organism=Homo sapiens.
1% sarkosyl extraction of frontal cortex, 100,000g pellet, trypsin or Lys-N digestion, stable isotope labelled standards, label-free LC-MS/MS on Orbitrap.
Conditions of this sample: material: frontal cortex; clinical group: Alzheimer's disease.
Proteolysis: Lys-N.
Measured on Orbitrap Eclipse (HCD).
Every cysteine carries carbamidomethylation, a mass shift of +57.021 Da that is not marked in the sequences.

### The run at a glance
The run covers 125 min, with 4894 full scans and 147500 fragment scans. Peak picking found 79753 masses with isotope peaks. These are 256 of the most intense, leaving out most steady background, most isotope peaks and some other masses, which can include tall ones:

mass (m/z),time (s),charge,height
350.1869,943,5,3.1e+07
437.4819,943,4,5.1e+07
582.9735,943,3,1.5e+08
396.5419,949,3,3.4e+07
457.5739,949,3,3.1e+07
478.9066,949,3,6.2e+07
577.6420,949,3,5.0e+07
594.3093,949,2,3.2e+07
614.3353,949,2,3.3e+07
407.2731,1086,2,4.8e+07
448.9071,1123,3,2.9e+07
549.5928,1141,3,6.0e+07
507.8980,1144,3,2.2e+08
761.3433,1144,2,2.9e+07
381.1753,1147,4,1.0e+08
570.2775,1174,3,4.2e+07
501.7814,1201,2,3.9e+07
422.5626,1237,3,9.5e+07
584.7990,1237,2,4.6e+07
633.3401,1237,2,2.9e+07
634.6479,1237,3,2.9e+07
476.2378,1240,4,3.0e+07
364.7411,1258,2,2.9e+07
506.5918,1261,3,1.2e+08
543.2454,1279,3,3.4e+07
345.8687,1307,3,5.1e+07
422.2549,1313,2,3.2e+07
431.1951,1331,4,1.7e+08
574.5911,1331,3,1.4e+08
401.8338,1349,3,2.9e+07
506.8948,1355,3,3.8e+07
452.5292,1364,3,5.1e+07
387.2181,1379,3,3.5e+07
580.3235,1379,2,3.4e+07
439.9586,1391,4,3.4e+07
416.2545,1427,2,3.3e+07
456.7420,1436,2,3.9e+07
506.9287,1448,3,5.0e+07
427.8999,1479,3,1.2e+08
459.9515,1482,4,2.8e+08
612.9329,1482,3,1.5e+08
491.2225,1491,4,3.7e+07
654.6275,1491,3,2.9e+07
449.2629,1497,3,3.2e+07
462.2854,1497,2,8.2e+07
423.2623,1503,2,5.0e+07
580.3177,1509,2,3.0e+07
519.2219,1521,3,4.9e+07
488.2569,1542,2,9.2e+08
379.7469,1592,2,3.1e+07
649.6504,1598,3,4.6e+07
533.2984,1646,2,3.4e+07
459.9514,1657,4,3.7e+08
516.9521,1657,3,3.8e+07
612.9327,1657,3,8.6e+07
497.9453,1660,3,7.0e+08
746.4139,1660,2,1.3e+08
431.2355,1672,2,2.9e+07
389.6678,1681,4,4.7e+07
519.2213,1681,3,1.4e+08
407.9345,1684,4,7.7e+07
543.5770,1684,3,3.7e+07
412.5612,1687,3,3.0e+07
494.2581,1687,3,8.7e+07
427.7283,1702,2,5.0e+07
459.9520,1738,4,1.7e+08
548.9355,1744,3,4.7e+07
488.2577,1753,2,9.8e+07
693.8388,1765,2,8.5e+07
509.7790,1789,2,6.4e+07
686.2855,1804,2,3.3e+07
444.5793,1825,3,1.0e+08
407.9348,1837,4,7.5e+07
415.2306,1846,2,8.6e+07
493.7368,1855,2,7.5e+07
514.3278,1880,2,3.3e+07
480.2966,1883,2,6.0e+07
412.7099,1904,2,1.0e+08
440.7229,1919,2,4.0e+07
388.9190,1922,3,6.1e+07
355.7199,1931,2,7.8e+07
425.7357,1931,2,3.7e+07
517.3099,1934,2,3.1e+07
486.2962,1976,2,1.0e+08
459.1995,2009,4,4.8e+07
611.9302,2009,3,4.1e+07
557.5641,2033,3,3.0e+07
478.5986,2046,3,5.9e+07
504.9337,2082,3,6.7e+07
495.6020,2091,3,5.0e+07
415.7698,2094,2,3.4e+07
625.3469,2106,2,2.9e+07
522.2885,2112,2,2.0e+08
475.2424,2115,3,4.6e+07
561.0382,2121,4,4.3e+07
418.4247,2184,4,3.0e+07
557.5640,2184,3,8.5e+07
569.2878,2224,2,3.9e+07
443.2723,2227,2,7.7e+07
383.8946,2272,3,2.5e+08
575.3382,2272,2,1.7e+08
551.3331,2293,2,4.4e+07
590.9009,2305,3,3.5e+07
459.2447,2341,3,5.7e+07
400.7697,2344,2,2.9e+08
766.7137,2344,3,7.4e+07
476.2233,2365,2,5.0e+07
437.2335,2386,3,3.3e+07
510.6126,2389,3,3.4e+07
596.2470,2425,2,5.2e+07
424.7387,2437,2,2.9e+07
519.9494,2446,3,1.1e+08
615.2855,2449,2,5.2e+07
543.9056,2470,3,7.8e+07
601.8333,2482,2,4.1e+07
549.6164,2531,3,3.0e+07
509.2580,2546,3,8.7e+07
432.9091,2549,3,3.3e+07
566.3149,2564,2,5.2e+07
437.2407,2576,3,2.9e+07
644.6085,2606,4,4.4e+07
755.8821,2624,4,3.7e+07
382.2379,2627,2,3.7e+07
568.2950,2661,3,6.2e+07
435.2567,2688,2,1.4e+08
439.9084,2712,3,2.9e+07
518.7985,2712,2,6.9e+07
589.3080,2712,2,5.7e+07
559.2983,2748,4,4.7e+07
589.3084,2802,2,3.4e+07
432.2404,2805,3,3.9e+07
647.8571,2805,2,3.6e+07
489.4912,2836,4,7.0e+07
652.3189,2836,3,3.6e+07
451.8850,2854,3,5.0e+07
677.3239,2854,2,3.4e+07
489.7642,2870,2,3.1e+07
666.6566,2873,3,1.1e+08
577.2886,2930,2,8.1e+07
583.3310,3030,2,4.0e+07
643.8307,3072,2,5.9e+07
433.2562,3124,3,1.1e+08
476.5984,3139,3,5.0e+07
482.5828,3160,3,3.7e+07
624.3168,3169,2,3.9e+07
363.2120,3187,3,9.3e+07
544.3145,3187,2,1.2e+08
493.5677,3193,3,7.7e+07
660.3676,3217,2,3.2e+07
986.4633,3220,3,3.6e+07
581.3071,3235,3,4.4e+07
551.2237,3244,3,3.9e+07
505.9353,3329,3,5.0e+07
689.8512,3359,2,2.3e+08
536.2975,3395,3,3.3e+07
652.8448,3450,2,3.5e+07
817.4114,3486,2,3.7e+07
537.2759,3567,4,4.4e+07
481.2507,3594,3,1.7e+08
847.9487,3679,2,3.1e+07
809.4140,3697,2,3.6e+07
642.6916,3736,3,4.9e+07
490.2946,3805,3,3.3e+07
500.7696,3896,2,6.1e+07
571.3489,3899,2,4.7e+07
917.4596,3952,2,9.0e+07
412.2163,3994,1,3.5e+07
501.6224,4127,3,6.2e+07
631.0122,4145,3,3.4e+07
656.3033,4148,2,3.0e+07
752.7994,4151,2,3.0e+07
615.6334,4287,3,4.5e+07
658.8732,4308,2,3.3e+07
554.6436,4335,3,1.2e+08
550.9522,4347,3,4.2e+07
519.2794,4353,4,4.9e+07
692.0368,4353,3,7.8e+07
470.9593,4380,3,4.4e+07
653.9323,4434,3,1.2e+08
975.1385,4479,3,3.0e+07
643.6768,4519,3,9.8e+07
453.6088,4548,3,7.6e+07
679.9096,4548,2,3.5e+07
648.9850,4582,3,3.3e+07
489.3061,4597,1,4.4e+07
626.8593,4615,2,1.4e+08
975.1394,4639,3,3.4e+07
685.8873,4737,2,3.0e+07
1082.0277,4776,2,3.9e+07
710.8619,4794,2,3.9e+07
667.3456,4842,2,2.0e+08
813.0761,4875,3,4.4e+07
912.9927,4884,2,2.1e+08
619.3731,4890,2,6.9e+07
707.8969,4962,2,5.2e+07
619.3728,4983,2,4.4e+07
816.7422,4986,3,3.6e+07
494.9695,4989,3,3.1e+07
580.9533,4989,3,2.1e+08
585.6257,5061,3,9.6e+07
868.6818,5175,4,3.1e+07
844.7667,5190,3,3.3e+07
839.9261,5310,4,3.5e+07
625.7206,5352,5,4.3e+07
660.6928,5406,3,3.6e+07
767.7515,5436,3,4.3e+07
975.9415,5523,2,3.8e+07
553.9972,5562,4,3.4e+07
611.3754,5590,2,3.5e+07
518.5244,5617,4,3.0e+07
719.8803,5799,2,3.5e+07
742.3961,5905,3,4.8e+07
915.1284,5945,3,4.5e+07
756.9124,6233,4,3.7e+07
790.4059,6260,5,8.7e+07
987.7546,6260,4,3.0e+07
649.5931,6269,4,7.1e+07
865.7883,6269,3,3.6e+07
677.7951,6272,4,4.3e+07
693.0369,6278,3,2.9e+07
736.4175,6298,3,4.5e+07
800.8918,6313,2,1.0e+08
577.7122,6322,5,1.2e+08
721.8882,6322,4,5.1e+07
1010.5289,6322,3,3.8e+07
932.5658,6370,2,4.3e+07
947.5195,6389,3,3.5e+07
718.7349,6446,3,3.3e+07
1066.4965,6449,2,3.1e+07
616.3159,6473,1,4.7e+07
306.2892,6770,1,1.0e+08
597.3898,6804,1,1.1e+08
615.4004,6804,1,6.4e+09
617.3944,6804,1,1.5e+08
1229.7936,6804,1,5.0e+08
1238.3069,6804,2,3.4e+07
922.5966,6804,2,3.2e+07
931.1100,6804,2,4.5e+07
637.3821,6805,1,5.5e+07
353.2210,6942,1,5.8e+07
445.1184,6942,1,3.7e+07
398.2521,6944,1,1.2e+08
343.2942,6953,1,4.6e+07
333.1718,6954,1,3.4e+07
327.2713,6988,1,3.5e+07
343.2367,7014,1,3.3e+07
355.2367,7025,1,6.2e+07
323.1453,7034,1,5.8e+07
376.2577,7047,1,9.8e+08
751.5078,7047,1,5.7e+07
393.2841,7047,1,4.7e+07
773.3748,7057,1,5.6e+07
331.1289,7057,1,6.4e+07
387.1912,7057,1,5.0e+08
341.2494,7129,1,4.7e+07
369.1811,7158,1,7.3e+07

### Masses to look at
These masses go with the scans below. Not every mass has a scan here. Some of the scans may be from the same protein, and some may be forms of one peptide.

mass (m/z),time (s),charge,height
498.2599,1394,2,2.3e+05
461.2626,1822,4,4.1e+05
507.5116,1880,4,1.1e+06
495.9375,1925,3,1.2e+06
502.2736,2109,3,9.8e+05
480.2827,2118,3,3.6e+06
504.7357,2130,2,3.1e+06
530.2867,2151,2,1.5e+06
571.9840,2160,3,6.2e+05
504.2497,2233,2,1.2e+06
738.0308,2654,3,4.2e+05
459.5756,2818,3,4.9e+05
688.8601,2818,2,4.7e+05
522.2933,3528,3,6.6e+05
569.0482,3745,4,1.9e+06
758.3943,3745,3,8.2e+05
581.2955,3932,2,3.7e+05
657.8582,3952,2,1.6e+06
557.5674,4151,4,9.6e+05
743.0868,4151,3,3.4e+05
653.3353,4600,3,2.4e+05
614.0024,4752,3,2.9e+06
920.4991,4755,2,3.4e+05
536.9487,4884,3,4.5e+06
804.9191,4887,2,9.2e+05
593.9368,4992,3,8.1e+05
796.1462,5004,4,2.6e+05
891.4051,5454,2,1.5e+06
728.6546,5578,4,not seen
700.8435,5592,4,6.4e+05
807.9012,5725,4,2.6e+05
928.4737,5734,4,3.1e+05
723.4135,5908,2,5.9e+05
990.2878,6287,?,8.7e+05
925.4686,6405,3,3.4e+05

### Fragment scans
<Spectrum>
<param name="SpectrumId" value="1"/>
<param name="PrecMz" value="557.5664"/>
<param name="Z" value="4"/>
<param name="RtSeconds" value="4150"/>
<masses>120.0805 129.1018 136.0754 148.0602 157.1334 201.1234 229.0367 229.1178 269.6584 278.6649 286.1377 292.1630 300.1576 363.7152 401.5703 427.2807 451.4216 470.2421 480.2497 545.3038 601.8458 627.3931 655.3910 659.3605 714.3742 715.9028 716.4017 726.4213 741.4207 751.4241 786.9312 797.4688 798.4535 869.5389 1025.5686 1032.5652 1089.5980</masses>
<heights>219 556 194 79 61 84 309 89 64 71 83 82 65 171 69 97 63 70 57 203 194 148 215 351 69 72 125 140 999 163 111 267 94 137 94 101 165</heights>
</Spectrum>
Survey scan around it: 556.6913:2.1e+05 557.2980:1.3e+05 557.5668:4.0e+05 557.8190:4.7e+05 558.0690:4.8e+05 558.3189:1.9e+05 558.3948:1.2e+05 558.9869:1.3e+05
Suggested sequence: RIASQVAALDLGYKPGVEAIR (prob. 90%)
Peak annotations: 136.0754 [imm(Y)], 201.1234 [LD-CO internal], 229.1178 [LD internal], 269.6584 [b(5)-H2O^2+], 278.6649 [b(5)^2+], 286.1377 [DLG internal], 292.1630 [YK internal], 363.7152 [b(7)^2+], 401.5703 [y(11)^3+], 545.3038 [y(10)^2+], 601.8458 [y(11)^2+], 627.3931 [a(6)], 655.3910 [b(6)], 659.3605 [y(12)^2+], 715.9028 [y(13)^2+], 716.4017 [y(13)^2+ M+1], 726.4213 [b(7)], 741.4207 [y(7)], 751.4241 [y(14)^2+], 786.9312 [y(15)^2+], 797.4688 [b(8)], 1025.5686 [b(10)], 1032.5652 [y(9)], 1089.5980 [y(10)]

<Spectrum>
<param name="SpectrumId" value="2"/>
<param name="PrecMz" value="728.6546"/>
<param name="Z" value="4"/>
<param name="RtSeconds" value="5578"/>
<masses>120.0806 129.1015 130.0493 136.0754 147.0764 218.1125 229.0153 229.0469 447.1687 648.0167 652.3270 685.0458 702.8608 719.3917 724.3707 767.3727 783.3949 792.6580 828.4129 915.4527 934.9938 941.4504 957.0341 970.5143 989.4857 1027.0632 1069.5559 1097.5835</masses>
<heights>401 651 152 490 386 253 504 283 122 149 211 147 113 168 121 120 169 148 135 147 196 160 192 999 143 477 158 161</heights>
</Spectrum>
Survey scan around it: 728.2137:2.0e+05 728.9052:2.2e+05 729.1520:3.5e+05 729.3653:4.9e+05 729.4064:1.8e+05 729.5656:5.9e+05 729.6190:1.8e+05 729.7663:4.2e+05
Suggested sequence: KKPM[Oxidation]VVLGSSALQRNDGAAILAAVSSIAQ (prob. 60%)
Peak annotations: 129.1015 [b(2)^2+], 130.0493 [y(1)-NH3], 147.0764 [y(1)], 218.1125 [y(2)], 685.0458 [b(20)^3+], 934.9938 [b(18)^2+], 970.5143 [b(19)^2+], 1027.0632 [b(20)^2+], 1097.5835 [b(11)-NH3]

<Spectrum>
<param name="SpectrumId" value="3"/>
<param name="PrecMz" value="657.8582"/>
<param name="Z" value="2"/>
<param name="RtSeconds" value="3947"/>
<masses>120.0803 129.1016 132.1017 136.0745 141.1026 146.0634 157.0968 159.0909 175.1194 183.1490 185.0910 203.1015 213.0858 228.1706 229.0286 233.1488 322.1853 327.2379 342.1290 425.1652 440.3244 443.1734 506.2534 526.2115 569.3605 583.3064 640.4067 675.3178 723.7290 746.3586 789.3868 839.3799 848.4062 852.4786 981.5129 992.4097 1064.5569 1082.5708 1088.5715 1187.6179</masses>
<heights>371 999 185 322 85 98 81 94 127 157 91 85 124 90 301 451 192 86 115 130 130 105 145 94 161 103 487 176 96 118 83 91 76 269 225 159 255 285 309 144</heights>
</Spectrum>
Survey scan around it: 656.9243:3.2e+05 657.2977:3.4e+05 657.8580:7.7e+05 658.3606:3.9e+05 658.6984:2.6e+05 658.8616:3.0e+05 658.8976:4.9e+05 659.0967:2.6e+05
Suggested sequence: KVVLEAPDETTL (prob. 99%)
Peak annotations: 132.1017 [y(1)], 228.1706 [b(2)], 233.1488 [y(2)], 327.2379 [b(3)], 342.1290 [PDE internal], 440.3244 [b(4)], 443.1734 [PDET internal], 569.3605 [b(5)], 583.3064 [b(11)-H2O^2+], 640.4067 [b(6)], 675.3178 [y(6)], 746.3586 [y(7)], 852.4786 [b(8)], 981.5129 [b(9)], 1064.5569 [b(10)-H2O], 1082.5708 [b(10)]

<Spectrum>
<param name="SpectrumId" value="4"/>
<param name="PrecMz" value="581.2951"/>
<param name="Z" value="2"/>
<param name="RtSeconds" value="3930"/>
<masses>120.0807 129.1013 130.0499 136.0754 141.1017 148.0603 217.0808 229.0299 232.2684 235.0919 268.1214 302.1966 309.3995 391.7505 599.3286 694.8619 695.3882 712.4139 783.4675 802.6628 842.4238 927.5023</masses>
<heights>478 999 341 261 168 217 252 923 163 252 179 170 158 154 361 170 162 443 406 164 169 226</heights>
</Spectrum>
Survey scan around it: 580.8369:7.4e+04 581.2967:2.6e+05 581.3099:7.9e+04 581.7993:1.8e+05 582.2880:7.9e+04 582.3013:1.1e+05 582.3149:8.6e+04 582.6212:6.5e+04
Suggested sequence: KGWNILTNSE (prob. 90%)
Peak annotations: 130.0499 [y(1)-H2O], 148.0603 [y(1)], 217.0808 [y(2)-H2O], 235.0919 [y(2)], 599.3286 [b(5)], 695.3882 [b(6)-NH3], 712.4139 [b(6)], 927.5023 [b(8)]

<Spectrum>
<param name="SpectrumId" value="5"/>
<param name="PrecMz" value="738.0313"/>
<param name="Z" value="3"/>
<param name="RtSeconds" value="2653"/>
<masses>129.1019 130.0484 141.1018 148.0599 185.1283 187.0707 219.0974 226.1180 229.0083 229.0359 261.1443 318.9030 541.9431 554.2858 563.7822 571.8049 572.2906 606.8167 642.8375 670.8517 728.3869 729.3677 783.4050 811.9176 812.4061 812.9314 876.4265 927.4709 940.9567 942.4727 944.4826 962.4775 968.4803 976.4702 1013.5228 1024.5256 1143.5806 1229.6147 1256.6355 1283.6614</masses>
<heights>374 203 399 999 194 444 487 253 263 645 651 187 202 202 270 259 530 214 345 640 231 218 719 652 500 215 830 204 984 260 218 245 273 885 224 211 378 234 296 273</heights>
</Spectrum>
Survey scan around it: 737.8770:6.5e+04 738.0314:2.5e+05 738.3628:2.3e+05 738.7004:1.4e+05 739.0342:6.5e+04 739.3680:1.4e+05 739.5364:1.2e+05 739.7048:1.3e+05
Suggested sequence: KEREGTLAQQAAGPQGEEALE (prob. 99%)
Peak annotations: 130.0484 [y(1)-H2O], 148.0599 [y(1)], 185.1283 [LA internal], 187.0707 [EG internal], 226.1180 [PQ internal], 261.1443 [y(2)], 606.8167 [b(11)^2+], 670.8517 [b(13)^2+], 783.4050 [b(15)^2+], 811.9176 [b(16)^2+], 876.4265 [b(17)^2+], 940.9567 [b(18)^2+], 976.4702 [b(19)^2+], 1013.5228 [b(9)], 1283.6614 [b(12)]

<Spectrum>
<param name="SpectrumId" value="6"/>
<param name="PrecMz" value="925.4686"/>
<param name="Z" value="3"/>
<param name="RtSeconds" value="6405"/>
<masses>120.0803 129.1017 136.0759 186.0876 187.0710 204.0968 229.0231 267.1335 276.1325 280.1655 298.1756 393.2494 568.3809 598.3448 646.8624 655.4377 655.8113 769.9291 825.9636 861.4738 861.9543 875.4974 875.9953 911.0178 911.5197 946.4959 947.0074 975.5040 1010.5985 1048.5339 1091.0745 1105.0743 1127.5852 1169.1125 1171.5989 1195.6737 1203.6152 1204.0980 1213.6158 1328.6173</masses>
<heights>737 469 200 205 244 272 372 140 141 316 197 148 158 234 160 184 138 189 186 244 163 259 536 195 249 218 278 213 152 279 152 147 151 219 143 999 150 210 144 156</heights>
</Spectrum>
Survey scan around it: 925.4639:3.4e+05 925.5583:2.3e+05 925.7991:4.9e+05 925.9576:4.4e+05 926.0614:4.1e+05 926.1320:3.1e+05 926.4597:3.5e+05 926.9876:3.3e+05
Suggested sequence: KGLLTYTSWEDALSRVAGM[Oxidation]LQSFQG (prob. 60%)
Peak annotations: 120.0803 [imm(F)], 136.0759 [imm(Y)], 186.0876 [y(2)-H2O], 187.0710 [y(2)-NH3], 204.0968 [y(2)], 946.4959 [b(17)^2+], 1048.5339 [b(19)^2+], 1105.0743 [b(20)^2+], 1169.1125 [b(21)^2+], 1203.6152 [b(22)-H2O^2+], 1204.0980 [b(22)-NH3^2+]

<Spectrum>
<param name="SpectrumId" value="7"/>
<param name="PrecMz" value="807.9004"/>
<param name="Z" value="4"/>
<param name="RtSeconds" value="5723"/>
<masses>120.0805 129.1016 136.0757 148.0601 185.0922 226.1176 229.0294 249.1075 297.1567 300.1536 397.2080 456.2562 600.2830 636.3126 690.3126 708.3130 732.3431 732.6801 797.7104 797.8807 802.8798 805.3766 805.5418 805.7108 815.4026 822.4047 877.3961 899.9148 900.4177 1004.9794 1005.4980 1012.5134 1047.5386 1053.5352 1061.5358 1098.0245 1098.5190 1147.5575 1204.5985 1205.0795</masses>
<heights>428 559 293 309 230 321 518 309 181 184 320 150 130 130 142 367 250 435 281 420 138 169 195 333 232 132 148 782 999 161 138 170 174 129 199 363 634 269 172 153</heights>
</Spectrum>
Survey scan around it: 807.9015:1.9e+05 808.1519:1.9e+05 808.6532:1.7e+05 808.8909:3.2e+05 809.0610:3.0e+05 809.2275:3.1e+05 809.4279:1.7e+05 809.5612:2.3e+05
Suggested sequence: KDCFIIYQGHHGDVGAPIADVILPGAAYTE selected as M+1 (prob. 60%)
Peak annotations: 120.0805 [imm(F)], 136.0757 [imm(Y)], 148.0601 [y(1)], 226.1176 [b(2)-H2O], 249.1075 [y(2)], 297.1567 [PGAA internal], 300.1536 [IAD internal], 397.2080 [PIAD internal], 600.2830 [b(16)^3+], 690.3126 [y(7)-H2O], 708.3130 [y(7)], 732.3431 [b(20)^3+], 732.6801 [b(20)^3+ M+1], 899.9148 [b(16)^2+], 900.4177 [b(16)^2+ M+1], 1004.9794 [b(18)^2+], 1098.0245 [b(20)^2+], 1098.5190 [b(20)^2+ M+1], 1147.5575 [b(21)^2+]

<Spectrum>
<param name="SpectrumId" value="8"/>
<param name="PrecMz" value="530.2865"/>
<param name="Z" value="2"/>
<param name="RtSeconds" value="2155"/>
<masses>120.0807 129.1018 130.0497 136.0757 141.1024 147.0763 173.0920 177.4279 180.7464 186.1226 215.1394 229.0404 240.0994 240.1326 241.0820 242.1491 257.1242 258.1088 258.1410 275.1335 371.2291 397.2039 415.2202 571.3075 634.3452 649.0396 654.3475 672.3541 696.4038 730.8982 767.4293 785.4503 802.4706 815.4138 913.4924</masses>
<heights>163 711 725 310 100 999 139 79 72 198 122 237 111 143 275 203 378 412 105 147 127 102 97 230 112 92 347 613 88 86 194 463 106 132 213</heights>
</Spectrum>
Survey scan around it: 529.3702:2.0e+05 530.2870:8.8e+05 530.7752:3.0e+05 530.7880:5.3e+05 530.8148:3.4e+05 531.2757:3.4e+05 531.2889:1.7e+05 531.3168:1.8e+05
Suggested sequence: KELAETLQQ (prob. 99%)
Peak annotations: 130.0497 [y(1)-NH3], 147.0763 [y(1)], 215.1394 [TL internal], 240.1326 [b(2)-H2O], 242.1491 [LQ internal], 257.1242 [y(2)-H2O], 258.1088 [y(2)-NH3], 258.1410 [b(2)], 275.1335 [y(2)], 371.2291 [b(3)], 415.2202 [LAET internal], 571.3075 [b(5)], 654.3475 [b(6)-H2O], 672.3541 [b(6)], 767.4293 [b(7)-H2O], 785.4503 [b(7)], 913.4924 [b(8)]

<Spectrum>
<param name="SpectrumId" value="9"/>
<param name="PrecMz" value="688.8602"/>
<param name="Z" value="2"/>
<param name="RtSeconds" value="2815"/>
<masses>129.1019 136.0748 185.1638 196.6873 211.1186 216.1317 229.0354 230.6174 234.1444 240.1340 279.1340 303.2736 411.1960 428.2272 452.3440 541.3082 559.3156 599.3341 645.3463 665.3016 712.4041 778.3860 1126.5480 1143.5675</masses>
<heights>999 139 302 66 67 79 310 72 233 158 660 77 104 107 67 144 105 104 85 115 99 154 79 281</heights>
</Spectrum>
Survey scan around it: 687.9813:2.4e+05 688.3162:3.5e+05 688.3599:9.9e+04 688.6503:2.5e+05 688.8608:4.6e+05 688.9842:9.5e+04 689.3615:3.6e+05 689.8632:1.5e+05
Suggested sequence: KGWNILTNSEKS (prob. 90%)
Peak annotations: 216.1317 [y(2)-H2O], 234.1444 [y(2)], 599.3341 [b(5)], 665.3016 [y(6)], 712.4041 [b(6)], 778.3860 [y(7)], 1126.5480 [b(10)-NH3], 1143.5675 [b(10)]

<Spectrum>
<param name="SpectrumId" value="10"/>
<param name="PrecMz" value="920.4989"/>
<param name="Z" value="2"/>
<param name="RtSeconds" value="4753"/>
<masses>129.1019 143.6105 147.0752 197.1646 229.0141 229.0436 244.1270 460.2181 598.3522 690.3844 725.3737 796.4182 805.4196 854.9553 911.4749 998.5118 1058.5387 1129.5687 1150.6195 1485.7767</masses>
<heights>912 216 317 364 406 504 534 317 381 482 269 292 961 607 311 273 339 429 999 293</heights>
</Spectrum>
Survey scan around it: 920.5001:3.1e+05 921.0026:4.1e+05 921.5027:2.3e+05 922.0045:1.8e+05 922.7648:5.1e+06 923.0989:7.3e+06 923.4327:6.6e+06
Suggested sequence: KILQDIASGSHPFSQVL (prob. 90%)
Peak annotations: 460.2181 [PFSQ internal], 598.3522 [b(5)], 690.3844 [y(6)], 796.4182 [b(15)-H2O^2+], 805.4196 [b(15)^2+], 854.9553 [b(16)^2+], 1058.5387 [y(10)], 1129.5687 [y(11)], 1150.6195 [b(11)]

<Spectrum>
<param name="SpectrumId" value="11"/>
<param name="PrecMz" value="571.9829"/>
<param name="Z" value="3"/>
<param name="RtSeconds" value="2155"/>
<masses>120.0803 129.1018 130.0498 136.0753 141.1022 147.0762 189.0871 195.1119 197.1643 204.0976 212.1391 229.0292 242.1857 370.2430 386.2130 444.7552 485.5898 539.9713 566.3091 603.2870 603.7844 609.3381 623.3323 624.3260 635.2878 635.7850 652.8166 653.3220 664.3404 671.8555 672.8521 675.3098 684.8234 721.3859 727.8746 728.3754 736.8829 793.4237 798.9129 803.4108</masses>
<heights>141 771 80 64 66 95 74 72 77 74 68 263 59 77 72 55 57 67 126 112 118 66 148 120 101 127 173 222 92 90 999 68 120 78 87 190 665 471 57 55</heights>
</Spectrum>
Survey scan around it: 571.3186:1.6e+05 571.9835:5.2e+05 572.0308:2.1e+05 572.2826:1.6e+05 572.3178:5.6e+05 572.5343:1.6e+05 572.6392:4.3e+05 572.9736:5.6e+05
Suggested sequence: KLQPTVRNYVENRP (prob. 90%)
Peak annotations: 136.0753 [imm(Y)], 242.1857 [b(2)], 370.2430 [b(3)], 386.2130 [y(3)], 566.3091 [precursor-NH3^3+], 624.3260 [y(10)^2+], 664.3404 [y(11)-NH3^2+], 672.8521 [y(11)^2+], 727.8746 [y(12)-H2O^2+], 736.8829 [y(12)^2+], 793.4237 [y(13)^2+]

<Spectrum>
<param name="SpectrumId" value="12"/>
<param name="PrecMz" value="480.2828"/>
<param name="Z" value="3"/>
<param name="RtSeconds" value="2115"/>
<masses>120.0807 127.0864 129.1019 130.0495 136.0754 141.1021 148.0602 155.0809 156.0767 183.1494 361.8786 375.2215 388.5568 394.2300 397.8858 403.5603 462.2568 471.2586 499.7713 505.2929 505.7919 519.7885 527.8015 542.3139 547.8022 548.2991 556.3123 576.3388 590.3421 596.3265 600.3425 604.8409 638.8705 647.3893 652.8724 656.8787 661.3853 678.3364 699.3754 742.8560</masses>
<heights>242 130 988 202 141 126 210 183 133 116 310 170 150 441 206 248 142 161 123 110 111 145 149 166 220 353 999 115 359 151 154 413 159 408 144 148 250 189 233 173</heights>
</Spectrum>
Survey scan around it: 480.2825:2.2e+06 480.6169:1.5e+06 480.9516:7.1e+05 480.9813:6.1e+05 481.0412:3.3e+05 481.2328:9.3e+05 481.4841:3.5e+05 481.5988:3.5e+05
Suggested sequence: KRAVEDKNIGPLV (prob. 99%)
Peak annotations: 462.2568 [b(8)-H2O^2+], 471.2586 [b(8)^2+], 527.8015 [b(9)^2+], 547.8022 [b(10)-NH3^2+], 556.3123 [b(10)^2+], 596.3265 [b(11)-NH3^2+], 604.8409 [b(11)^2+], 652.8724 [b(12)-NH3^2+], 661.3853 [b(12)^2+], 699.3754 [b(6)]

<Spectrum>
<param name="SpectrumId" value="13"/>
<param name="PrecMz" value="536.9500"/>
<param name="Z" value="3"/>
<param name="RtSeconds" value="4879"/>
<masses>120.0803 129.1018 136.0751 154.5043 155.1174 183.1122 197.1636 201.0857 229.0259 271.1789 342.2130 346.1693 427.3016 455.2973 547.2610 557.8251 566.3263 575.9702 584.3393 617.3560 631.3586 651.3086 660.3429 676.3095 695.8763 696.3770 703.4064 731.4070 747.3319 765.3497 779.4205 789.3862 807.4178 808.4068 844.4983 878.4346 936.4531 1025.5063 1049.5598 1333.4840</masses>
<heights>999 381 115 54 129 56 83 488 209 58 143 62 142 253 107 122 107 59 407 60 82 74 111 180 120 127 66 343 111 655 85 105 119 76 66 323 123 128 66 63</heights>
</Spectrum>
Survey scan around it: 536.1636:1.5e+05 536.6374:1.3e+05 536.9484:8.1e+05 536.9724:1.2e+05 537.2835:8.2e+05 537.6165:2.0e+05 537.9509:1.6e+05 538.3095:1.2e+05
Suggested sequence: KAAALEFLNRFEEA (prob. 99%)
Peak annotations: 120.0803 [imm(F)], 183.1122 [b(2)-NH3], 201.0857 [y(2)-H2O], 271.1789 [b(3)], 342.2130 [b(4)], 427.3016 [a(5)], 455.2973 [b(5)], 547.2610 [NRFE internal], 557.8251 [b(10)^2+], 566.3263 [b(6)-H2O], 584.3393 [b(6)], 631.3586 [b(11)^2+], 651.3086 [y(5)], 695.8763 [b(12)^2+], 696.3770 [b(12)^2+ M+1], 731.4070 [b(7)], 765.3497 [y(6)], 844.4983 [b(8)], 878.4346 [y(7)], 1025.5063 [y(8)]

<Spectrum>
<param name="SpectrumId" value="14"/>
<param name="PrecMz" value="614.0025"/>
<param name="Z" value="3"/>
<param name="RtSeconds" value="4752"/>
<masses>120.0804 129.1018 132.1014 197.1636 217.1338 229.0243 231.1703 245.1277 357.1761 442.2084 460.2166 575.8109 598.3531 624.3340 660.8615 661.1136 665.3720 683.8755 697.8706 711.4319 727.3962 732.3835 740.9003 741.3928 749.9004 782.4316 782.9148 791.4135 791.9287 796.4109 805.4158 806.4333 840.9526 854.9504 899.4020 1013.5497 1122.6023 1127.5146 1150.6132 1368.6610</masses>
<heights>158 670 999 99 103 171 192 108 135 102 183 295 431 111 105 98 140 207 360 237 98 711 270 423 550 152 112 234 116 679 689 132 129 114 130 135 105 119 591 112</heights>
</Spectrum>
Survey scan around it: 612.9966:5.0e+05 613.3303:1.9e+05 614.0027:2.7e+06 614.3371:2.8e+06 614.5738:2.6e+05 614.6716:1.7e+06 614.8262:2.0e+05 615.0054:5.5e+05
The same neutral mass as scan 10, in a different charge state and at about the same time. The peaks in common include scan 10's b(5), b(11), b(15)^2+ and b(16)^2+.
Suggested sequence: KILQDIASGSHPFSQVL (prob. 99%)
Peak annotations: 120.0804 [imm(F)], 132.1014 [y(1)], 217.1338 [PF-CO internal], 231.1703 [y(2)], 245.1277 [PF internal], 357.1761 [LQD internal], 460.2166 [PFSQ internal], 575.8109 [b(11)^2+], 598.3531 [b(5)], 624.3340 [b(12)^2+], 697.8706 [b(13)^2+], 711.4319 [b(6)], 732.3835 [b(14)-H2O^2+], 741.3928 [b(14)^2+], 796.4109 [b(15)-H2O^2+], 805.4158 [b(15)^2+], 854.9504 [b(16)^2+], 1013.5497 [b(10)], 1150.6132 [b(11)]

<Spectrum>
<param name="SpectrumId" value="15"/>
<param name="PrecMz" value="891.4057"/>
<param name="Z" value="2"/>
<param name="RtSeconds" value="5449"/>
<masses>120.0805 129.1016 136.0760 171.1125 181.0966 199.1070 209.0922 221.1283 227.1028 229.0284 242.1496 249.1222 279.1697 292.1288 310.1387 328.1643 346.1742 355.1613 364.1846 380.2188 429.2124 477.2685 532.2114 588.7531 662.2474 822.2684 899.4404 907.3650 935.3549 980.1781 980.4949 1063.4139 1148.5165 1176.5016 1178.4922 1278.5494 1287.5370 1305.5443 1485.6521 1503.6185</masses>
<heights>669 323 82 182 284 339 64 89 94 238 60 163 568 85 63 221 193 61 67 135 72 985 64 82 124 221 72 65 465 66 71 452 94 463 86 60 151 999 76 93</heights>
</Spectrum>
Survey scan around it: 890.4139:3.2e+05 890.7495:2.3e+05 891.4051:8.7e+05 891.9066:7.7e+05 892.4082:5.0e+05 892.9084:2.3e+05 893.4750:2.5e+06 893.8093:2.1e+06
Suggested sequence: KDCEECIQLEPTFI (prob. 99%)
Peak annotations: 120.0805 [imm(F)], 171.1125 [PT-CO internal], 181.0966 [PT-H2O internal], 199.1070 [PT internal], 221.1283 [TF-CO internal], 227.1028 [b(2)-NH3], 242.1496 [IQ internal], 249.1222 [TF internal], 279.1697 [y(2)], 328.1643 [PTF-H2O internal], 346.1742 [PTF internal], 380.2188 [y(3)], 477.2685 [y(4)], 532.2114 [b(8)^2+], 588.7531 [b(9)^2+], 662.2474 [b(5)], 822.2684 [b(6)], 907.3650 [a(7)], 935.3549 [b(7)], 1063.4139 [b(8)], 1176.5016 [b(9)], 1287.5370 [b(10)-H2O], 1305.5443 [b(10)]

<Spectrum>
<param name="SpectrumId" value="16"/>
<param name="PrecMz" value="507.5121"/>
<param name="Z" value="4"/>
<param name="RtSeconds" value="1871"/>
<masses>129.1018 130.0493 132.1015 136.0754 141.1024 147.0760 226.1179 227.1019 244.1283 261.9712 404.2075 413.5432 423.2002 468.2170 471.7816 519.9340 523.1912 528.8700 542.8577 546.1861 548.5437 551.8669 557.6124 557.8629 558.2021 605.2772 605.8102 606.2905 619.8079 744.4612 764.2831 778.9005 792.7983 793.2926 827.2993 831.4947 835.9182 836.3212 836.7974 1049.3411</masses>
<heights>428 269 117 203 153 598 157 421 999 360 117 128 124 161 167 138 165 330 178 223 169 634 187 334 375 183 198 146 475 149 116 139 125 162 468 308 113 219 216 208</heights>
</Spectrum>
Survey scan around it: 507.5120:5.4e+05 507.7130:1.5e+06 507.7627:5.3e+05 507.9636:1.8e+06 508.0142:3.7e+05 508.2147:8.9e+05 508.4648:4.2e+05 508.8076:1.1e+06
Suggested sequence: KRTYEEGLKHEANNPQL (prob. 90%)
Peak annotations: 132.1015 [y(1)], 136.0754 [imm(Y)], 404.2075 [b(6)^2+], 557.6124 [b(14)^3+], 778.9005 [b(13)^2+], 835.9182 [b(14)^2+]

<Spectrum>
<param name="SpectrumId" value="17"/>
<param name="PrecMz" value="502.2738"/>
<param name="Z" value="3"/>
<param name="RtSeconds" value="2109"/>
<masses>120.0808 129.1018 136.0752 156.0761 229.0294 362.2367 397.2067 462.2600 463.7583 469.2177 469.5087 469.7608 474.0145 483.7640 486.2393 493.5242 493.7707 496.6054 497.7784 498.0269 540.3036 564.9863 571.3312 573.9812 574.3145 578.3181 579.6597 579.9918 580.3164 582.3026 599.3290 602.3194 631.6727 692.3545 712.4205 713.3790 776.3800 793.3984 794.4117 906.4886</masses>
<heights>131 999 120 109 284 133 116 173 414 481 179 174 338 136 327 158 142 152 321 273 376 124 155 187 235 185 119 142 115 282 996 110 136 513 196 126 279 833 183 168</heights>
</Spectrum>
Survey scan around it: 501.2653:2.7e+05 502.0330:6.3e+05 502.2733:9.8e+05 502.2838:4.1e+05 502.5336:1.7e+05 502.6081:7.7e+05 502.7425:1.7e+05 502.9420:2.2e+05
Against scan 9, the neutral mass is about 128.09 Da heavier. Recurring here: scan 9's b(5) and b(6). Shifted by that mass: scan 9's y(2) to 362.2367 (y(3) here), y(6) to 793.3984 (y(7) here), y(7) to 906.4886 (y(8) here).
Suggested sequence: KGWNILTNSEKSK (prob. 99%)
Peak annotations: 129.1018 [y(1)-H2O], 362.2367 [y(3)], 397.2067 [y(7)^2+], 469.2177 [b(4)-NH3], 486.2393 [b(4)], 496.6054 [precursor-NH3^3+], 571.3312 [a(5)], 578.3181 [y(5)], 582.3026 [b(5)-NH3], 599.3290 [b(5)], 692.3545 [y(6)], 712.4205 [b(6)], 776.3800 [y(7)-NH3], 793.3984 [y(7)], 906.4886 [y(8)]

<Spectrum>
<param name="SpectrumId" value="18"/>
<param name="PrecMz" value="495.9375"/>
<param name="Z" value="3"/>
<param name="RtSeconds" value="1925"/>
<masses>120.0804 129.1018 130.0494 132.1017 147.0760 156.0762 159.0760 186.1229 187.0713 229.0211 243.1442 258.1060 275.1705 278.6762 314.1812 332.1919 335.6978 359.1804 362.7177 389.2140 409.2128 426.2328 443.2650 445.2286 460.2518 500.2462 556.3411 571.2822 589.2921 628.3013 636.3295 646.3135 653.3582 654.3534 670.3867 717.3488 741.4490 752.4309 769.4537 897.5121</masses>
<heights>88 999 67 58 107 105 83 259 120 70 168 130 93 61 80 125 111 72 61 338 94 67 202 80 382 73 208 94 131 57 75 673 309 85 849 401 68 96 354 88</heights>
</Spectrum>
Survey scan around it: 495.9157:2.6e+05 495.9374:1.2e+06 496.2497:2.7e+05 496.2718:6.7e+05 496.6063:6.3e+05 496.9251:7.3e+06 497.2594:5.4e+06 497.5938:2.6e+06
Suggested sequence: KQSVLNVAGEAGGKQ (prob. 99%)
Peak annotations: 120.0804 [b(2)-H2O^2+], 130.0494 [y(1)-NH3], 147.0760 [y(1)], 159.0760 [GE-CO internal], 186.1229 [GK internal], 187.0713 [GE internal], 243.1442 [GGK internal], 258.1060 [AGE internal], 275.1705 [y(2)], 278.6762 [b(5)^2+], 314.1812 [y(3)-H2O], 332.1919 [y(3)], 335.6978 [b(6)^2+], 359.1804 [y(8)^2+], 389.2140 [y(4)], 426.2328 [b(4)-NH3], 443.2650 [b(4)], 460.2518 [y(5)], 556.3411 [b(5)], 571.2822 [y(6)-H2O], 589.2921 [y(6)], 628.3013 [y(7)-H2O], 646.3135 [y(7)], 653.3582 [b(6)-NH3], 670.3867 [b(6)], 717.3488 [y(8)], 752.4309 [b(7)-NH3], 769.4537 [b(7)], 897.5121 [b(9)]

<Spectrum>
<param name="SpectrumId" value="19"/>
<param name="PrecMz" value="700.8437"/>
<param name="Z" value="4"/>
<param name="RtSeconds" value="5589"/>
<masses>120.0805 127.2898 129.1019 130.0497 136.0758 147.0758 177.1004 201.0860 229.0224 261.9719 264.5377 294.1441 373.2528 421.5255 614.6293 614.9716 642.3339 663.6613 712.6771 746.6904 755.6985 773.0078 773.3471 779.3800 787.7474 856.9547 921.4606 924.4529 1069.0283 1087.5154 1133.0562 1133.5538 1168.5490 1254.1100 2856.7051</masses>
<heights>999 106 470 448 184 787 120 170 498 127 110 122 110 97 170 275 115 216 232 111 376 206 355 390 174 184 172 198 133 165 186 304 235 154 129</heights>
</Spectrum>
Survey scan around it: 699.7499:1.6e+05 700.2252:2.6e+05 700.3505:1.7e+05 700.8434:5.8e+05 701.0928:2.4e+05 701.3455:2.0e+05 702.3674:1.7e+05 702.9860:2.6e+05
Suggested sequence: KVFQERINCLEGTHEFFEAIGFQ selected as M+1 (prob. 90%)
Peak annotations: 120.0805 [imm(F)], 130.0497 [y(1)-NH3], 147.0758 [y(1)], 201.0860 [EA internal], 294.1441 [y(2)], 614.6293 [b(15)^3+], 663.6613 [b(16)^3+], 712.6771 [b(17)^3+], 755.6985 [b(18)^3+], 779.3800 [b(19)^3+], 921.4606 [b(15)^2+], 1087.5154 [y(9)], 1133.0562 [b(18)^2+], 1133.5538 [b(18)^2+ M+1], 1168.5490 [b(19)^2+]

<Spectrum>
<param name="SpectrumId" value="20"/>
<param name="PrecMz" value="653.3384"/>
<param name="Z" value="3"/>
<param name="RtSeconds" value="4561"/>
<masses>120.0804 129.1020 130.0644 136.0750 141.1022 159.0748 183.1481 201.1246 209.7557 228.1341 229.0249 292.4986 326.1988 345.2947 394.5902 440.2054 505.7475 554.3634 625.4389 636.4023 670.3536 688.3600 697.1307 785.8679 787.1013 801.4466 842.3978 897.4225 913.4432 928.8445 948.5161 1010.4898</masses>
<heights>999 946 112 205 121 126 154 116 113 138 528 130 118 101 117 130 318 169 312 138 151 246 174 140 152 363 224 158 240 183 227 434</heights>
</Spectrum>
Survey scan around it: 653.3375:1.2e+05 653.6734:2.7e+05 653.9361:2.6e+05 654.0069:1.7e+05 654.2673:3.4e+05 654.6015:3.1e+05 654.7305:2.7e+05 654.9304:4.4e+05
Suggested sequence: KLFPDSLFPADSEHNKL (prob. 90%)
Peak annotations: 120.0804 [imm(F)], 201.1246 [SL internal], 505.7475 [y(9)^2+], 670.3536 [b(6)-H2O], 688.3600 [b(6)], 801.4466 [b(7)], 842.3978 [y(7)], 913.4432 [y(8)], 948.5161 [b(8)], 1010.4898 [y(9)]

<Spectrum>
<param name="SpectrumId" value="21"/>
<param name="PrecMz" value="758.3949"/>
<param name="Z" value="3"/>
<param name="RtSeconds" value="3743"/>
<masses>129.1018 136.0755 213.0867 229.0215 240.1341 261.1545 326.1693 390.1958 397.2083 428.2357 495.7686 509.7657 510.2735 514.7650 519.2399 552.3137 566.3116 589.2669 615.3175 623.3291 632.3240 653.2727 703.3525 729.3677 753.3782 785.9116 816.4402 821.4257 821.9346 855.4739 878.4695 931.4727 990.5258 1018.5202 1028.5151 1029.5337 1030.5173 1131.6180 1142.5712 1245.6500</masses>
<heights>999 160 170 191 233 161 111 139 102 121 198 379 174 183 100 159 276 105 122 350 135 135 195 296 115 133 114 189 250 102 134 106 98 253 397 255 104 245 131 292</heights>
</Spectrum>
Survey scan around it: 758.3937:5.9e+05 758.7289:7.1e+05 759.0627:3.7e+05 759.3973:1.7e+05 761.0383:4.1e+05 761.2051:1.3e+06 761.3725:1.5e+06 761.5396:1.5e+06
Suggested sequence: KEQERLAYINPDLALEEKN (prob. 99%)
Peak annotations: 136.0755 [imm(Y)], 213.0867 [PD internal], 240.1341 [b(2)-H2O], 261.1545 [y(2)], 326.1693 [PDL internal], 390.1958 [y(3)], 397.2083 [PDLA internal], 428.2357 [b(7)^2+], 509.7657 [b(8)^2+], 514.7650 [y(9)^2+], 519.2399 [y(4)], 566.3116 [b(9)^2+], 623.3291 [b(10)^2+], 632.3240 [y(5)], 703.3525 [y(6)], 729.3677 [b(12)^2+], 785.9116 [b(13)^2+], 816.4402 [y(7)], 821.4257 [b(14)^2+], 821.9346 [b(14)^2+ M+1], 855.4739 [b(7)], 931.4727 [y(8)], 990.5258 [a(8)], 1018.5202 [b(8)], 1028.5151 [y(9)], 1131.6180 [b(9)], 1142.5712 [y(10)], 1245.6500 [b(10)]

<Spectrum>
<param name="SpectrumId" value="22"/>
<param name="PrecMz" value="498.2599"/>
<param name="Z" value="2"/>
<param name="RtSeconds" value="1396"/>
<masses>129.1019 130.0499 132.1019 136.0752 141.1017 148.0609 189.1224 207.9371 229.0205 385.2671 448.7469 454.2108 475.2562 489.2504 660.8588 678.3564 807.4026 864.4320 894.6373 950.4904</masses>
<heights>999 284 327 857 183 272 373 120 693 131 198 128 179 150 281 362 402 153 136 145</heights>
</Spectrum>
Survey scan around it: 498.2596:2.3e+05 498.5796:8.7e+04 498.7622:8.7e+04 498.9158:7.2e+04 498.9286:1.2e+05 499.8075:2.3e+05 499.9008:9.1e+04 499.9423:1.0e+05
Suggested sequence: KRTYEEGL (prob. 90%)
Peak annotations: 132.1019 [y(1)], 136.0752 [imm(Y)], 189.1224 [y(2)], 489.2504 [precursor-H2O^2+], 678.3564 [b(5)], 807.4026 [b(6)], 864.4320 [b(7)]

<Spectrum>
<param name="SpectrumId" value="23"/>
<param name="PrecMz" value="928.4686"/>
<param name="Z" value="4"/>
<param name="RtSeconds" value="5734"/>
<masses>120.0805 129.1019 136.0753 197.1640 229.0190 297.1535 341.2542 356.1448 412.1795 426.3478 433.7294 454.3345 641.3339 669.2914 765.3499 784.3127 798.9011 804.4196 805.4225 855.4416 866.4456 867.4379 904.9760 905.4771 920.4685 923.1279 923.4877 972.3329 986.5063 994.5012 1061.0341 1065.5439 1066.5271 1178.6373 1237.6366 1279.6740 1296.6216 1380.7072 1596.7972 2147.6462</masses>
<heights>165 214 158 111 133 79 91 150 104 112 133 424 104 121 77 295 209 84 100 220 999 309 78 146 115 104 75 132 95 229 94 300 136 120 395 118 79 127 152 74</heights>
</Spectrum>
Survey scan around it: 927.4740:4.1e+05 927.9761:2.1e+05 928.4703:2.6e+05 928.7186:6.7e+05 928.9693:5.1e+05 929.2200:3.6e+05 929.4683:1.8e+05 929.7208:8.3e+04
Suggested sequence: KVLLPAQDQEDPEEFYVLSETTLAQPQSLERH (prob. 90%)
Peak annotations: 120.0805 [imm(F)], 136.0753 [imm(Y)], 297.1535 [PAQ internal], 341.2542 [b(3)], 356.1448 [PEE internal], 412.1795 [PAQD internal], 433.7294 [y(7)^2+], 454.3345 [b(4)], 641.3339 [y(5)], 798.9011 [y(14)^2+], 855.4416 [y(15)^2+], 866.4456 [y(7)], 904.9760 [y(16)^2+], 905.4771 [y(16)^2+ M+1], 986.5063 [y(17)^2+], 994.5012 [y(8)], 1065.5439 [y(9)], 1178.6373 [y(10)], 1237.6366 [b(11)], 1279.6740 [y(11)], 1380.7072 [y(12)], 1596.7972 [y(14)]

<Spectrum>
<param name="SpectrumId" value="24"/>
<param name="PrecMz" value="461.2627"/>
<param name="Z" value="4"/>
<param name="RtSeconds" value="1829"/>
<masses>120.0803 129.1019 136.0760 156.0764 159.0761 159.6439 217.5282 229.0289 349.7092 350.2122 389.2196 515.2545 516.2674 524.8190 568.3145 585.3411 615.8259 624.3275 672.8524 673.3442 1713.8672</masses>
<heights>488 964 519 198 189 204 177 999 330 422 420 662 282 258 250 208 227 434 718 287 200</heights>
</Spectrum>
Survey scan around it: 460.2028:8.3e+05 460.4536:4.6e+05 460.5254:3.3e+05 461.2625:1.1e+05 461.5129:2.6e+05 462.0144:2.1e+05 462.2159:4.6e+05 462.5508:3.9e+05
Suggested sequence: KKLQPTVRNYVENRP (prob. 90%)
Peak annotations: 129.1019 [b(2)^2+], 136.0760 [imm(Y)], 515.2545 [y(4)], 524.8190 [b(9)-NH3^2+], 615.8259 [y(10)-NH3^2+], 624.3275 [y(10)^2+], 672.8524 [y(11)^2+]

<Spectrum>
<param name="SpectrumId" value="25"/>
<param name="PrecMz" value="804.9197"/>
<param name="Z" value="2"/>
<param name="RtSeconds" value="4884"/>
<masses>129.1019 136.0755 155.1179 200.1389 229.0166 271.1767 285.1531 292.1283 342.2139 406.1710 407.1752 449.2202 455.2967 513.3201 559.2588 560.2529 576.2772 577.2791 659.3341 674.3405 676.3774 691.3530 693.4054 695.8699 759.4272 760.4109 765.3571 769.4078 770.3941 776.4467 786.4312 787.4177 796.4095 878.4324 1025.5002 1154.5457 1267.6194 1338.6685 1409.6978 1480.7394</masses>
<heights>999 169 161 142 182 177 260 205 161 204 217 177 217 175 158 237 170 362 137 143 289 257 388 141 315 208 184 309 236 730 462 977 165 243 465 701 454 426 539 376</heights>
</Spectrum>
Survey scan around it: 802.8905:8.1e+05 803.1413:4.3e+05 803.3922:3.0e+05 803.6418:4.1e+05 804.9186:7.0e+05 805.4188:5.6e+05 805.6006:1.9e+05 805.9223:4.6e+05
Same neutral mass as scan 13, in a different charge state and at about the same time. Recurring here: scan 13's b(3), b(4), b(5), b(12)^2+, y(6), y(7) and y(8).
Suggested sequence: KAAALEFLNRFEEA (prob. 99%)
Peak annotations: 200.1389 [b(2)], 271.1767 [b(3)], 342.2139 [b(4)], 455.2967 [b(5)], 695.8699 [b(12)^2+], 760.4109 [b(13)^2+], 765.3571 [y(6)], 796.4095 [precursor-NH3^2+], 878.4324 [y(7)], 1025.5002 [y(8)], 1154.5457 [y(9)], 1267.6194 [y(10)], 1338.6685 [y(11)], 1409.6978 [y(12)], 1480.7394 [y(13)]

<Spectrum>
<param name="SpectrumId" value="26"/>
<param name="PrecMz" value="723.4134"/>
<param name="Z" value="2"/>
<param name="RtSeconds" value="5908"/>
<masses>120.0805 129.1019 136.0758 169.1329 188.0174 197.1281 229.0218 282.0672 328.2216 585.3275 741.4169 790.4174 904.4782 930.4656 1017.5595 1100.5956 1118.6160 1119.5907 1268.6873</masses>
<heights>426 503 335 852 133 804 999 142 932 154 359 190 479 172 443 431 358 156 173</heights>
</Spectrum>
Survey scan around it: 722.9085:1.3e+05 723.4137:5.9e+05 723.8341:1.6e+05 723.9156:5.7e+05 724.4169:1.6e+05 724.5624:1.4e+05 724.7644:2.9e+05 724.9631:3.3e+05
Suggested sequence: KALEVAEYLTPVL (prob. 90%)
Peak annotations: 136.0758 [imm(Y)], 169.1329 [PV-CO internal], 197.1281 [PV internal], 328.2216 [y(3)], 741.4169 [b(7)], 904.4782 [b(8)], 1017.5595 [b(9)], 1100.5956 [b(10)-H2O], 1118.6160 [b(10)]

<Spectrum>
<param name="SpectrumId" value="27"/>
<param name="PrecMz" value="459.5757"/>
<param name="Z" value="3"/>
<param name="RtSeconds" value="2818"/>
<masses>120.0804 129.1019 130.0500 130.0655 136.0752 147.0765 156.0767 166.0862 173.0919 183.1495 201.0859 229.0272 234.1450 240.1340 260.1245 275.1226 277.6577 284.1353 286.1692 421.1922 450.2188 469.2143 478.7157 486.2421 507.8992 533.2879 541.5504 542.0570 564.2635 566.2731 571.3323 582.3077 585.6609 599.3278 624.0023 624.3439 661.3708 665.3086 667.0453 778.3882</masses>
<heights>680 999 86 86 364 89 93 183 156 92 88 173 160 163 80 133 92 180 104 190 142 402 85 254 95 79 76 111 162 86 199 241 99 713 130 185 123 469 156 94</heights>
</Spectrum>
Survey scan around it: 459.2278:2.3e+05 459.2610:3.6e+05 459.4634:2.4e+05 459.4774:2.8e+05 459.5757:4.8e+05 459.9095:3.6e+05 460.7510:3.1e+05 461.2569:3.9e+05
Same neutral mass as scan 9, in a different charge state and at about the same time. The peaks in common include that scan's b(5), y(2), y(6) and y(7).
Suggested sequence: KGWNILTNSEKS (prob. 99%)
Peak annotations: 173.0919 [y(3)-H2O^2+], 234.1450 [y(2)], 450.2188 [y(4)], 469.2143 [b(4)-NH3], 486.2421 [b(4)], 564.2635 [y(5)], 571.3323 [a(5)], 582.3077 [b(5)-NH3], 599.3278 [b(5)], 665.3086 [y(6)], 778.3882 [y(7)]

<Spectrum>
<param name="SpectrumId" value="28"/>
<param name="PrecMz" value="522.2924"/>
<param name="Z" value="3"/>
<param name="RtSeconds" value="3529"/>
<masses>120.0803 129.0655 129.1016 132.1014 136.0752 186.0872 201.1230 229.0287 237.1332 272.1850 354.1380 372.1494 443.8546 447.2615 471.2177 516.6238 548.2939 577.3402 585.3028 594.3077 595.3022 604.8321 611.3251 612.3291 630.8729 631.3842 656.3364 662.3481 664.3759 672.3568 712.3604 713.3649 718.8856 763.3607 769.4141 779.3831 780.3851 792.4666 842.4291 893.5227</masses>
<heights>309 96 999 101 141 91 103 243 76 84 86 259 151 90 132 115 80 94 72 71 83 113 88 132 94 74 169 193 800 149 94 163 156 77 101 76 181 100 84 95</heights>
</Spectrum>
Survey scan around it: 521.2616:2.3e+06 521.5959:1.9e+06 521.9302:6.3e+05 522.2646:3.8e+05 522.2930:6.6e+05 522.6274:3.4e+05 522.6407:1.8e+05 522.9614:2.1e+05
Suggested sequence: KLDLSDTKSIRAFA (prob. 99%)
Peak annotations: 120.0803 [imm(F)], 447.2615 [y(8)^2+], 516.6238 [precursor-NH3^3+], 548.2939 [y(10)^2+], 577.3402 [y(5)], 604.8321 [y(11)^2+], 662.3481 [y(12)^2+], 664.3759 [y(6)], 672.3568 [b(6)], 718.8856 [y(13)^2+], 792.4666 [y(7)], 893.5227 [y(8)]
Likely interfering peptide: KGFGFGQGAGALVHSE, charge 3, m/z 521.26; its peaks: 372.1494 [y(3)], 471.2177 [y(4)], 712.3604 [y(7)], 779.3831 [b(8)]

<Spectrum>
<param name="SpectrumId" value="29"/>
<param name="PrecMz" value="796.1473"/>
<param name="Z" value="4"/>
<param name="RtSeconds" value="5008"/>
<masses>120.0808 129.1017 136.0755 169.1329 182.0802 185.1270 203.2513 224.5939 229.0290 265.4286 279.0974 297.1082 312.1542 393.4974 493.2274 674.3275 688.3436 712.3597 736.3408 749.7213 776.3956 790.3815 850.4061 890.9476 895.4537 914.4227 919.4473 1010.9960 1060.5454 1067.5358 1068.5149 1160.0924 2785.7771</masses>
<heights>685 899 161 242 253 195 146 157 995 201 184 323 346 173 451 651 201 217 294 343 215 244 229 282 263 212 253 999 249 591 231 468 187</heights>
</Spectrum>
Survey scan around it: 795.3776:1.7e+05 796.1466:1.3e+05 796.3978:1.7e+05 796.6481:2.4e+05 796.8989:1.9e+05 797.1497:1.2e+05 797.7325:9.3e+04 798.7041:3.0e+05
Suggested sequence: KVTQREHSSEHVTESVADLLALEEPVDY (prob. 60%)
Peak annotations: 136.0755 [imm(Y)], 182.0802 [y(1)], 279.0974 [y(2)-H2O], 297.1082 [y(2)], 312.1542 [PVD internal], 493.2274 [y(4)], 674.3275 [b(18)^3+], 749.7213 [b(20)^3+], 1010.9960 [b(18)^2+], 1067.5358 [b(19)^2+]

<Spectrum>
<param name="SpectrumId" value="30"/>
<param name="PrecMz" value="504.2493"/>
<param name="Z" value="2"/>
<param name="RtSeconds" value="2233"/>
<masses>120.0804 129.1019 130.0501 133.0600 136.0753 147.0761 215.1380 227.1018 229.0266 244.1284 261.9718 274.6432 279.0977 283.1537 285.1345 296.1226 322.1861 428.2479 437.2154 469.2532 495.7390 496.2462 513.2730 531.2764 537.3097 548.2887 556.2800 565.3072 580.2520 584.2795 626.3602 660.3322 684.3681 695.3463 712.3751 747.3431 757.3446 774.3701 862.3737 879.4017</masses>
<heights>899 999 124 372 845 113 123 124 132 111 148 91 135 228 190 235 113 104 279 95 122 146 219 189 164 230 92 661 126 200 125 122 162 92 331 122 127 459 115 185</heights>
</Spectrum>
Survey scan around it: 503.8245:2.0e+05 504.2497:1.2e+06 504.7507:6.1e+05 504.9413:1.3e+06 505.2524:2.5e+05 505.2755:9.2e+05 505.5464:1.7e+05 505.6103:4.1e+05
Suggested sequence: KDAIHFYN (prob. 99%)
Peak annotations: 120.0804 [imm(F)], 133.0600 [y(1)], 136.0753 [imm(Y)], 227.1018 [b(2)-NH3], 244.1284 [b(2)], 274.6432 [b(5)-NH3^2+], 279.0977 [y(2)-NH3], 283.1537 [b(5)^2+], 285.1345 [HF internal], 296.1226 [y(2)], 322.1861 [AIH internal], 428.2479 [b(4)], 437.2154 [DAIH internal], 469.2532 [AIHF internal], 495.7390 [precursor-NH3^2+], 537.3097 [a(5)], 565.3072 [b(5)], 580.2520 [y(4)], 695.3463 [b(6)-NH3], 712.3751 [b(6)], 747.3431 [y(6)-NH3], 862.3737 [y(7)-NH3], 879.4017 [y(7)]
Likely interfering peptide: KQQQLLNEENLR, charge 3, m/z 504.94; its peaks: 513.2730 [b(4)], 626.3602 [b(5)], 660.3322 [y(5)], 774.3701 [y(6)]

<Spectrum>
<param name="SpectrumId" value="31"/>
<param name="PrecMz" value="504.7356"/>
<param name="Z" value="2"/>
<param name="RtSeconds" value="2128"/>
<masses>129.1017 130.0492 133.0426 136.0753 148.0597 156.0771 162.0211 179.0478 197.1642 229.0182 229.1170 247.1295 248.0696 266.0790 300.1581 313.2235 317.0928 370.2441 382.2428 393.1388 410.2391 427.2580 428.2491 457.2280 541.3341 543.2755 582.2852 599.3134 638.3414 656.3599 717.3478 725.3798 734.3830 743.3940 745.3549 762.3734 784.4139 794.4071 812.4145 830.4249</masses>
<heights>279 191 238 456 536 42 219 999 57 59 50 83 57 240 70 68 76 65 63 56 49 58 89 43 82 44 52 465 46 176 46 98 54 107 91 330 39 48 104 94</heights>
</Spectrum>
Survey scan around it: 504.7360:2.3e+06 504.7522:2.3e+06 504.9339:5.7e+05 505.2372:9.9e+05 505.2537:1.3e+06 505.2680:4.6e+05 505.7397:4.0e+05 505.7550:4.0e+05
Suggested sequence: KALDLDSSC (prob. 99%)
Peak annotations: 133.0426 [imm(C(cam))], 179.0478 [y(1)], 248.0696 [y(2)-H2O], 266.0790 [y(2)], 313.2235 [b(3)], 410.2391 [b(4)-H2O], 428.2491 [b(4)], 457.2280 [LDLD internal], 541.3341 [b(5)], 656.3599 [b(6)], 725.3798 [b(7)-H2O], 743.3940 [b(7)], 812.4145 [b(8)-H2O], 830.4249 [b(8)]

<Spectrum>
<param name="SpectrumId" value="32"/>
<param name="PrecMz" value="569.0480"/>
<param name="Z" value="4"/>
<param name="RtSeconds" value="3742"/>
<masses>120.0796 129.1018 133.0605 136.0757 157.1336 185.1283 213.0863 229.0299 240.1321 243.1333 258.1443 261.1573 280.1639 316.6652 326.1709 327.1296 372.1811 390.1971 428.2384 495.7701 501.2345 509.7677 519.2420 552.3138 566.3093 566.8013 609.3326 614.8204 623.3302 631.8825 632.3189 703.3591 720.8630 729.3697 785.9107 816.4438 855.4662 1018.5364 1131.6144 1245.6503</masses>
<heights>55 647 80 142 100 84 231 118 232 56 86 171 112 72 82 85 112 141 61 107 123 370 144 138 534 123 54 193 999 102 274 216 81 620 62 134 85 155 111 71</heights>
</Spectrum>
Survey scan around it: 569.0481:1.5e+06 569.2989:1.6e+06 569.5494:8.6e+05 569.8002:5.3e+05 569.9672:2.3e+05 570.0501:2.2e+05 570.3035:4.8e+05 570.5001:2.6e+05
The same neutral mass as scan 21, at another charge and at about the same time. Recurring here: that scan's b(12)^2+, b(13)^2+, y(2), y(3), y(4), y(5), y(6) and y(7).
Suggested sequence: KEQERLAYINPDLALEEKN (prob. 99%)
Peak annotations: 133.0605 [y(1)], 136.0757 [imm(Y)], 157.1336 [LA-CO internal], 185.1283 [LA internal], 213.0863 [PD internal], 240.1321 [b(2)-H2O], 243.1333 [LE internal], 258.1443 [b(2)], 261.1573 [y(2)], 316.6652 [y(5)^2+], 326.1709 [PDL internal], 327.1296 [NPD internal], 390.1971 [y(3)], 428.2384 [b(7)^2+], 509.7677 [b(8)^2+], 519.2420 [y(4)], 566.3093 [b(9)^2+], 614.8204 [b(10)-NH3^2+], 623.3302 [b(10)^2+], 632.3189 [y(5)], 703.3591 [y(6)], 720.8630 [b(12)-NH3^2+], 729.3697 [b(12)^2+], 785.9107 [b(13)^2+], 816.4438 [y(7)], 855.4662 [b(7)], 1018.5364 [b(8)], 1131.6144 [b(9)], 1245.6503 [b(10)]

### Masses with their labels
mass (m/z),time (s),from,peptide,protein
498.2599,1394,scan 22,KRTYEEGL,STIP1
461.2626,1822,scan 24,KKLQPTVRNYVENRP,MAPK10 (or a close relative)
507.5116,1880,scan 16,KRTYEEGLKHEANNPQL,STIP1
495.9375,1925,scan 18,KQSVLNVAGEAGGKQ,SLC6A17
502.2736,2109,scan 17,KGWNILTNSEKSK,NDUFS1
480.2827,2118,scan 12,KRAVEDKNIGPLV,NDUFS1
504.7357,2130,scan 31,KALDLDSSC,STIP1
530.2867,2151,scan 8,KELAETLQQ,PTRHD1
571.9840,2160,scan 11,KLQPTVRNYVENRP,MAPK10 (or a close relative)
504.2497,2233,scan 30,KDAIHFYN,STIP1
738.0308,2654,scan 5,KEREGTLAQQAAGPQGEEALE,MAP7D2
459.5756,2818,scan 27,KGWNILTNSEKS,NDUFS1
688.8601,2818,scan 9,KGWNILTNSEKS,NDUFS1
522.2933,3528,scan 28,KLDLSDTKSIRAFA,RDH11 (or a close relative)
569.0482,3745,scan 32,KEQERLAYINPDLALEEKN,STIP1
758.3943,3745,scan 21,KEQERLAYINPDLALEEKN,STIP1
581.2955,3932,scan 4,KGWNILTNSE,NDUFS1
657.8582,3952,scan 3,KVVLEAPDETTL,PTRHD1
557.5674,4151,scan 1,RIASQVAALDLGYKPGVEAIR,NDUFS1
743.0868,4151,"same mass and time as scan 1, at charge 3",RIASQVAALDLGYKPGVEAIR,NDUFS1
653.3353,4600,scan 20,KLFPDSLFPADSEHNKL,MAPK10
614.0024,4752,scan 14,KILQDIASGSHPFSQVL,NDUFS1
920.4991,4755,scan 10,KILQDIASGSHPFSQVL,NDUFS1
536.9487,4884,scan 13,KAAALEFLNRFEEA,STIP1
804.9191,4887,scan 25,KAAALEFLNRFEEA,STIP1
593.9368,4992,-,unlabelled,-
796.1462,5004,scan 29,KVTQREHSSEHVTESVADLLALEEPVDY (uncertain),"SLC6A17, if the peptide is right"
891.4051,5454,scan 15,KDCEECIQLEPTFI,STIP1
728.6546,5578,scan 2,KKPM[Oxidation]VVLGSSALQRNDGAAILAAVSSIAQ (uncertain),"NDUFS1, if the peptide is right"
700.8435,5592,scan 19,KVFQERINCLEGTHEFFEAIGFQ selected as M+1,UBXN6
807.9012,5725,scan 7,KDCFIIYQGHHGDVGAPIADVILPGAAYTE selected as M+1 (uncertain),"NDUFS1, if the peptide is right"
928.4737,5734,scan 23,KVLLPAQDQEDPEEFYVLSETTLAQPQSLERH,UBXN6
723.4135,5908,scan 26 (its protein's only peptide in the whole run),KALEVAEYLTPVL,ATG3 (rests on one peptide)
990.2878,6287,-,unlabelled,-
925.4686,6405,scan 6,KGLLTYTSWEDALSRVAGM[Oxidation]LQSFQG (uncertain),"NDUFS1, if the peptide is right"

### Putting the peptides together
- Scans 1, 4, 9, 10, 12, 14, 17 and 27: 6 peptides of NADH-ubiquinone oxidoreductase 75 kDa subunit, mitochondrial (NDUFS1, P28331). These scans cover residues 98-110, 157-169, 450-466 and 518-538 of its 727 residues. Scans 2, 6 and 7 may belong here too.
- Scans 3 and 8: 2 peptides of Putative peptidyl-tRNA hydrolase PTRHD1 (PTRHD1, Q6GMV3). These scans cover residues 80-100 of its 140 residues.
- Scans 11, 20 and 24: 3 peptides of Mitogen-activated protein kinase 10 (MAPK10, P53779). These scans cover residues 288-302 and 311-327 of its 464 residues. 2 of the peptides could also come from a close relative.
- Scans 13, 15, 16, 21, 22, 25, 30, 31 and 32: 7 peptides of Stress-induced-phosphoprotein 1 (STIP1, P31948). These scans cover residues 78-108, 317-324, 347-365, 415-428 and 453-461 of its 543 residues.
- Scans 19 and 23: 2 peptides of UBX domain-containing protein 6 (UBXN6, Q9BZV1). These scans cover residues 202-256 of its 441 residues.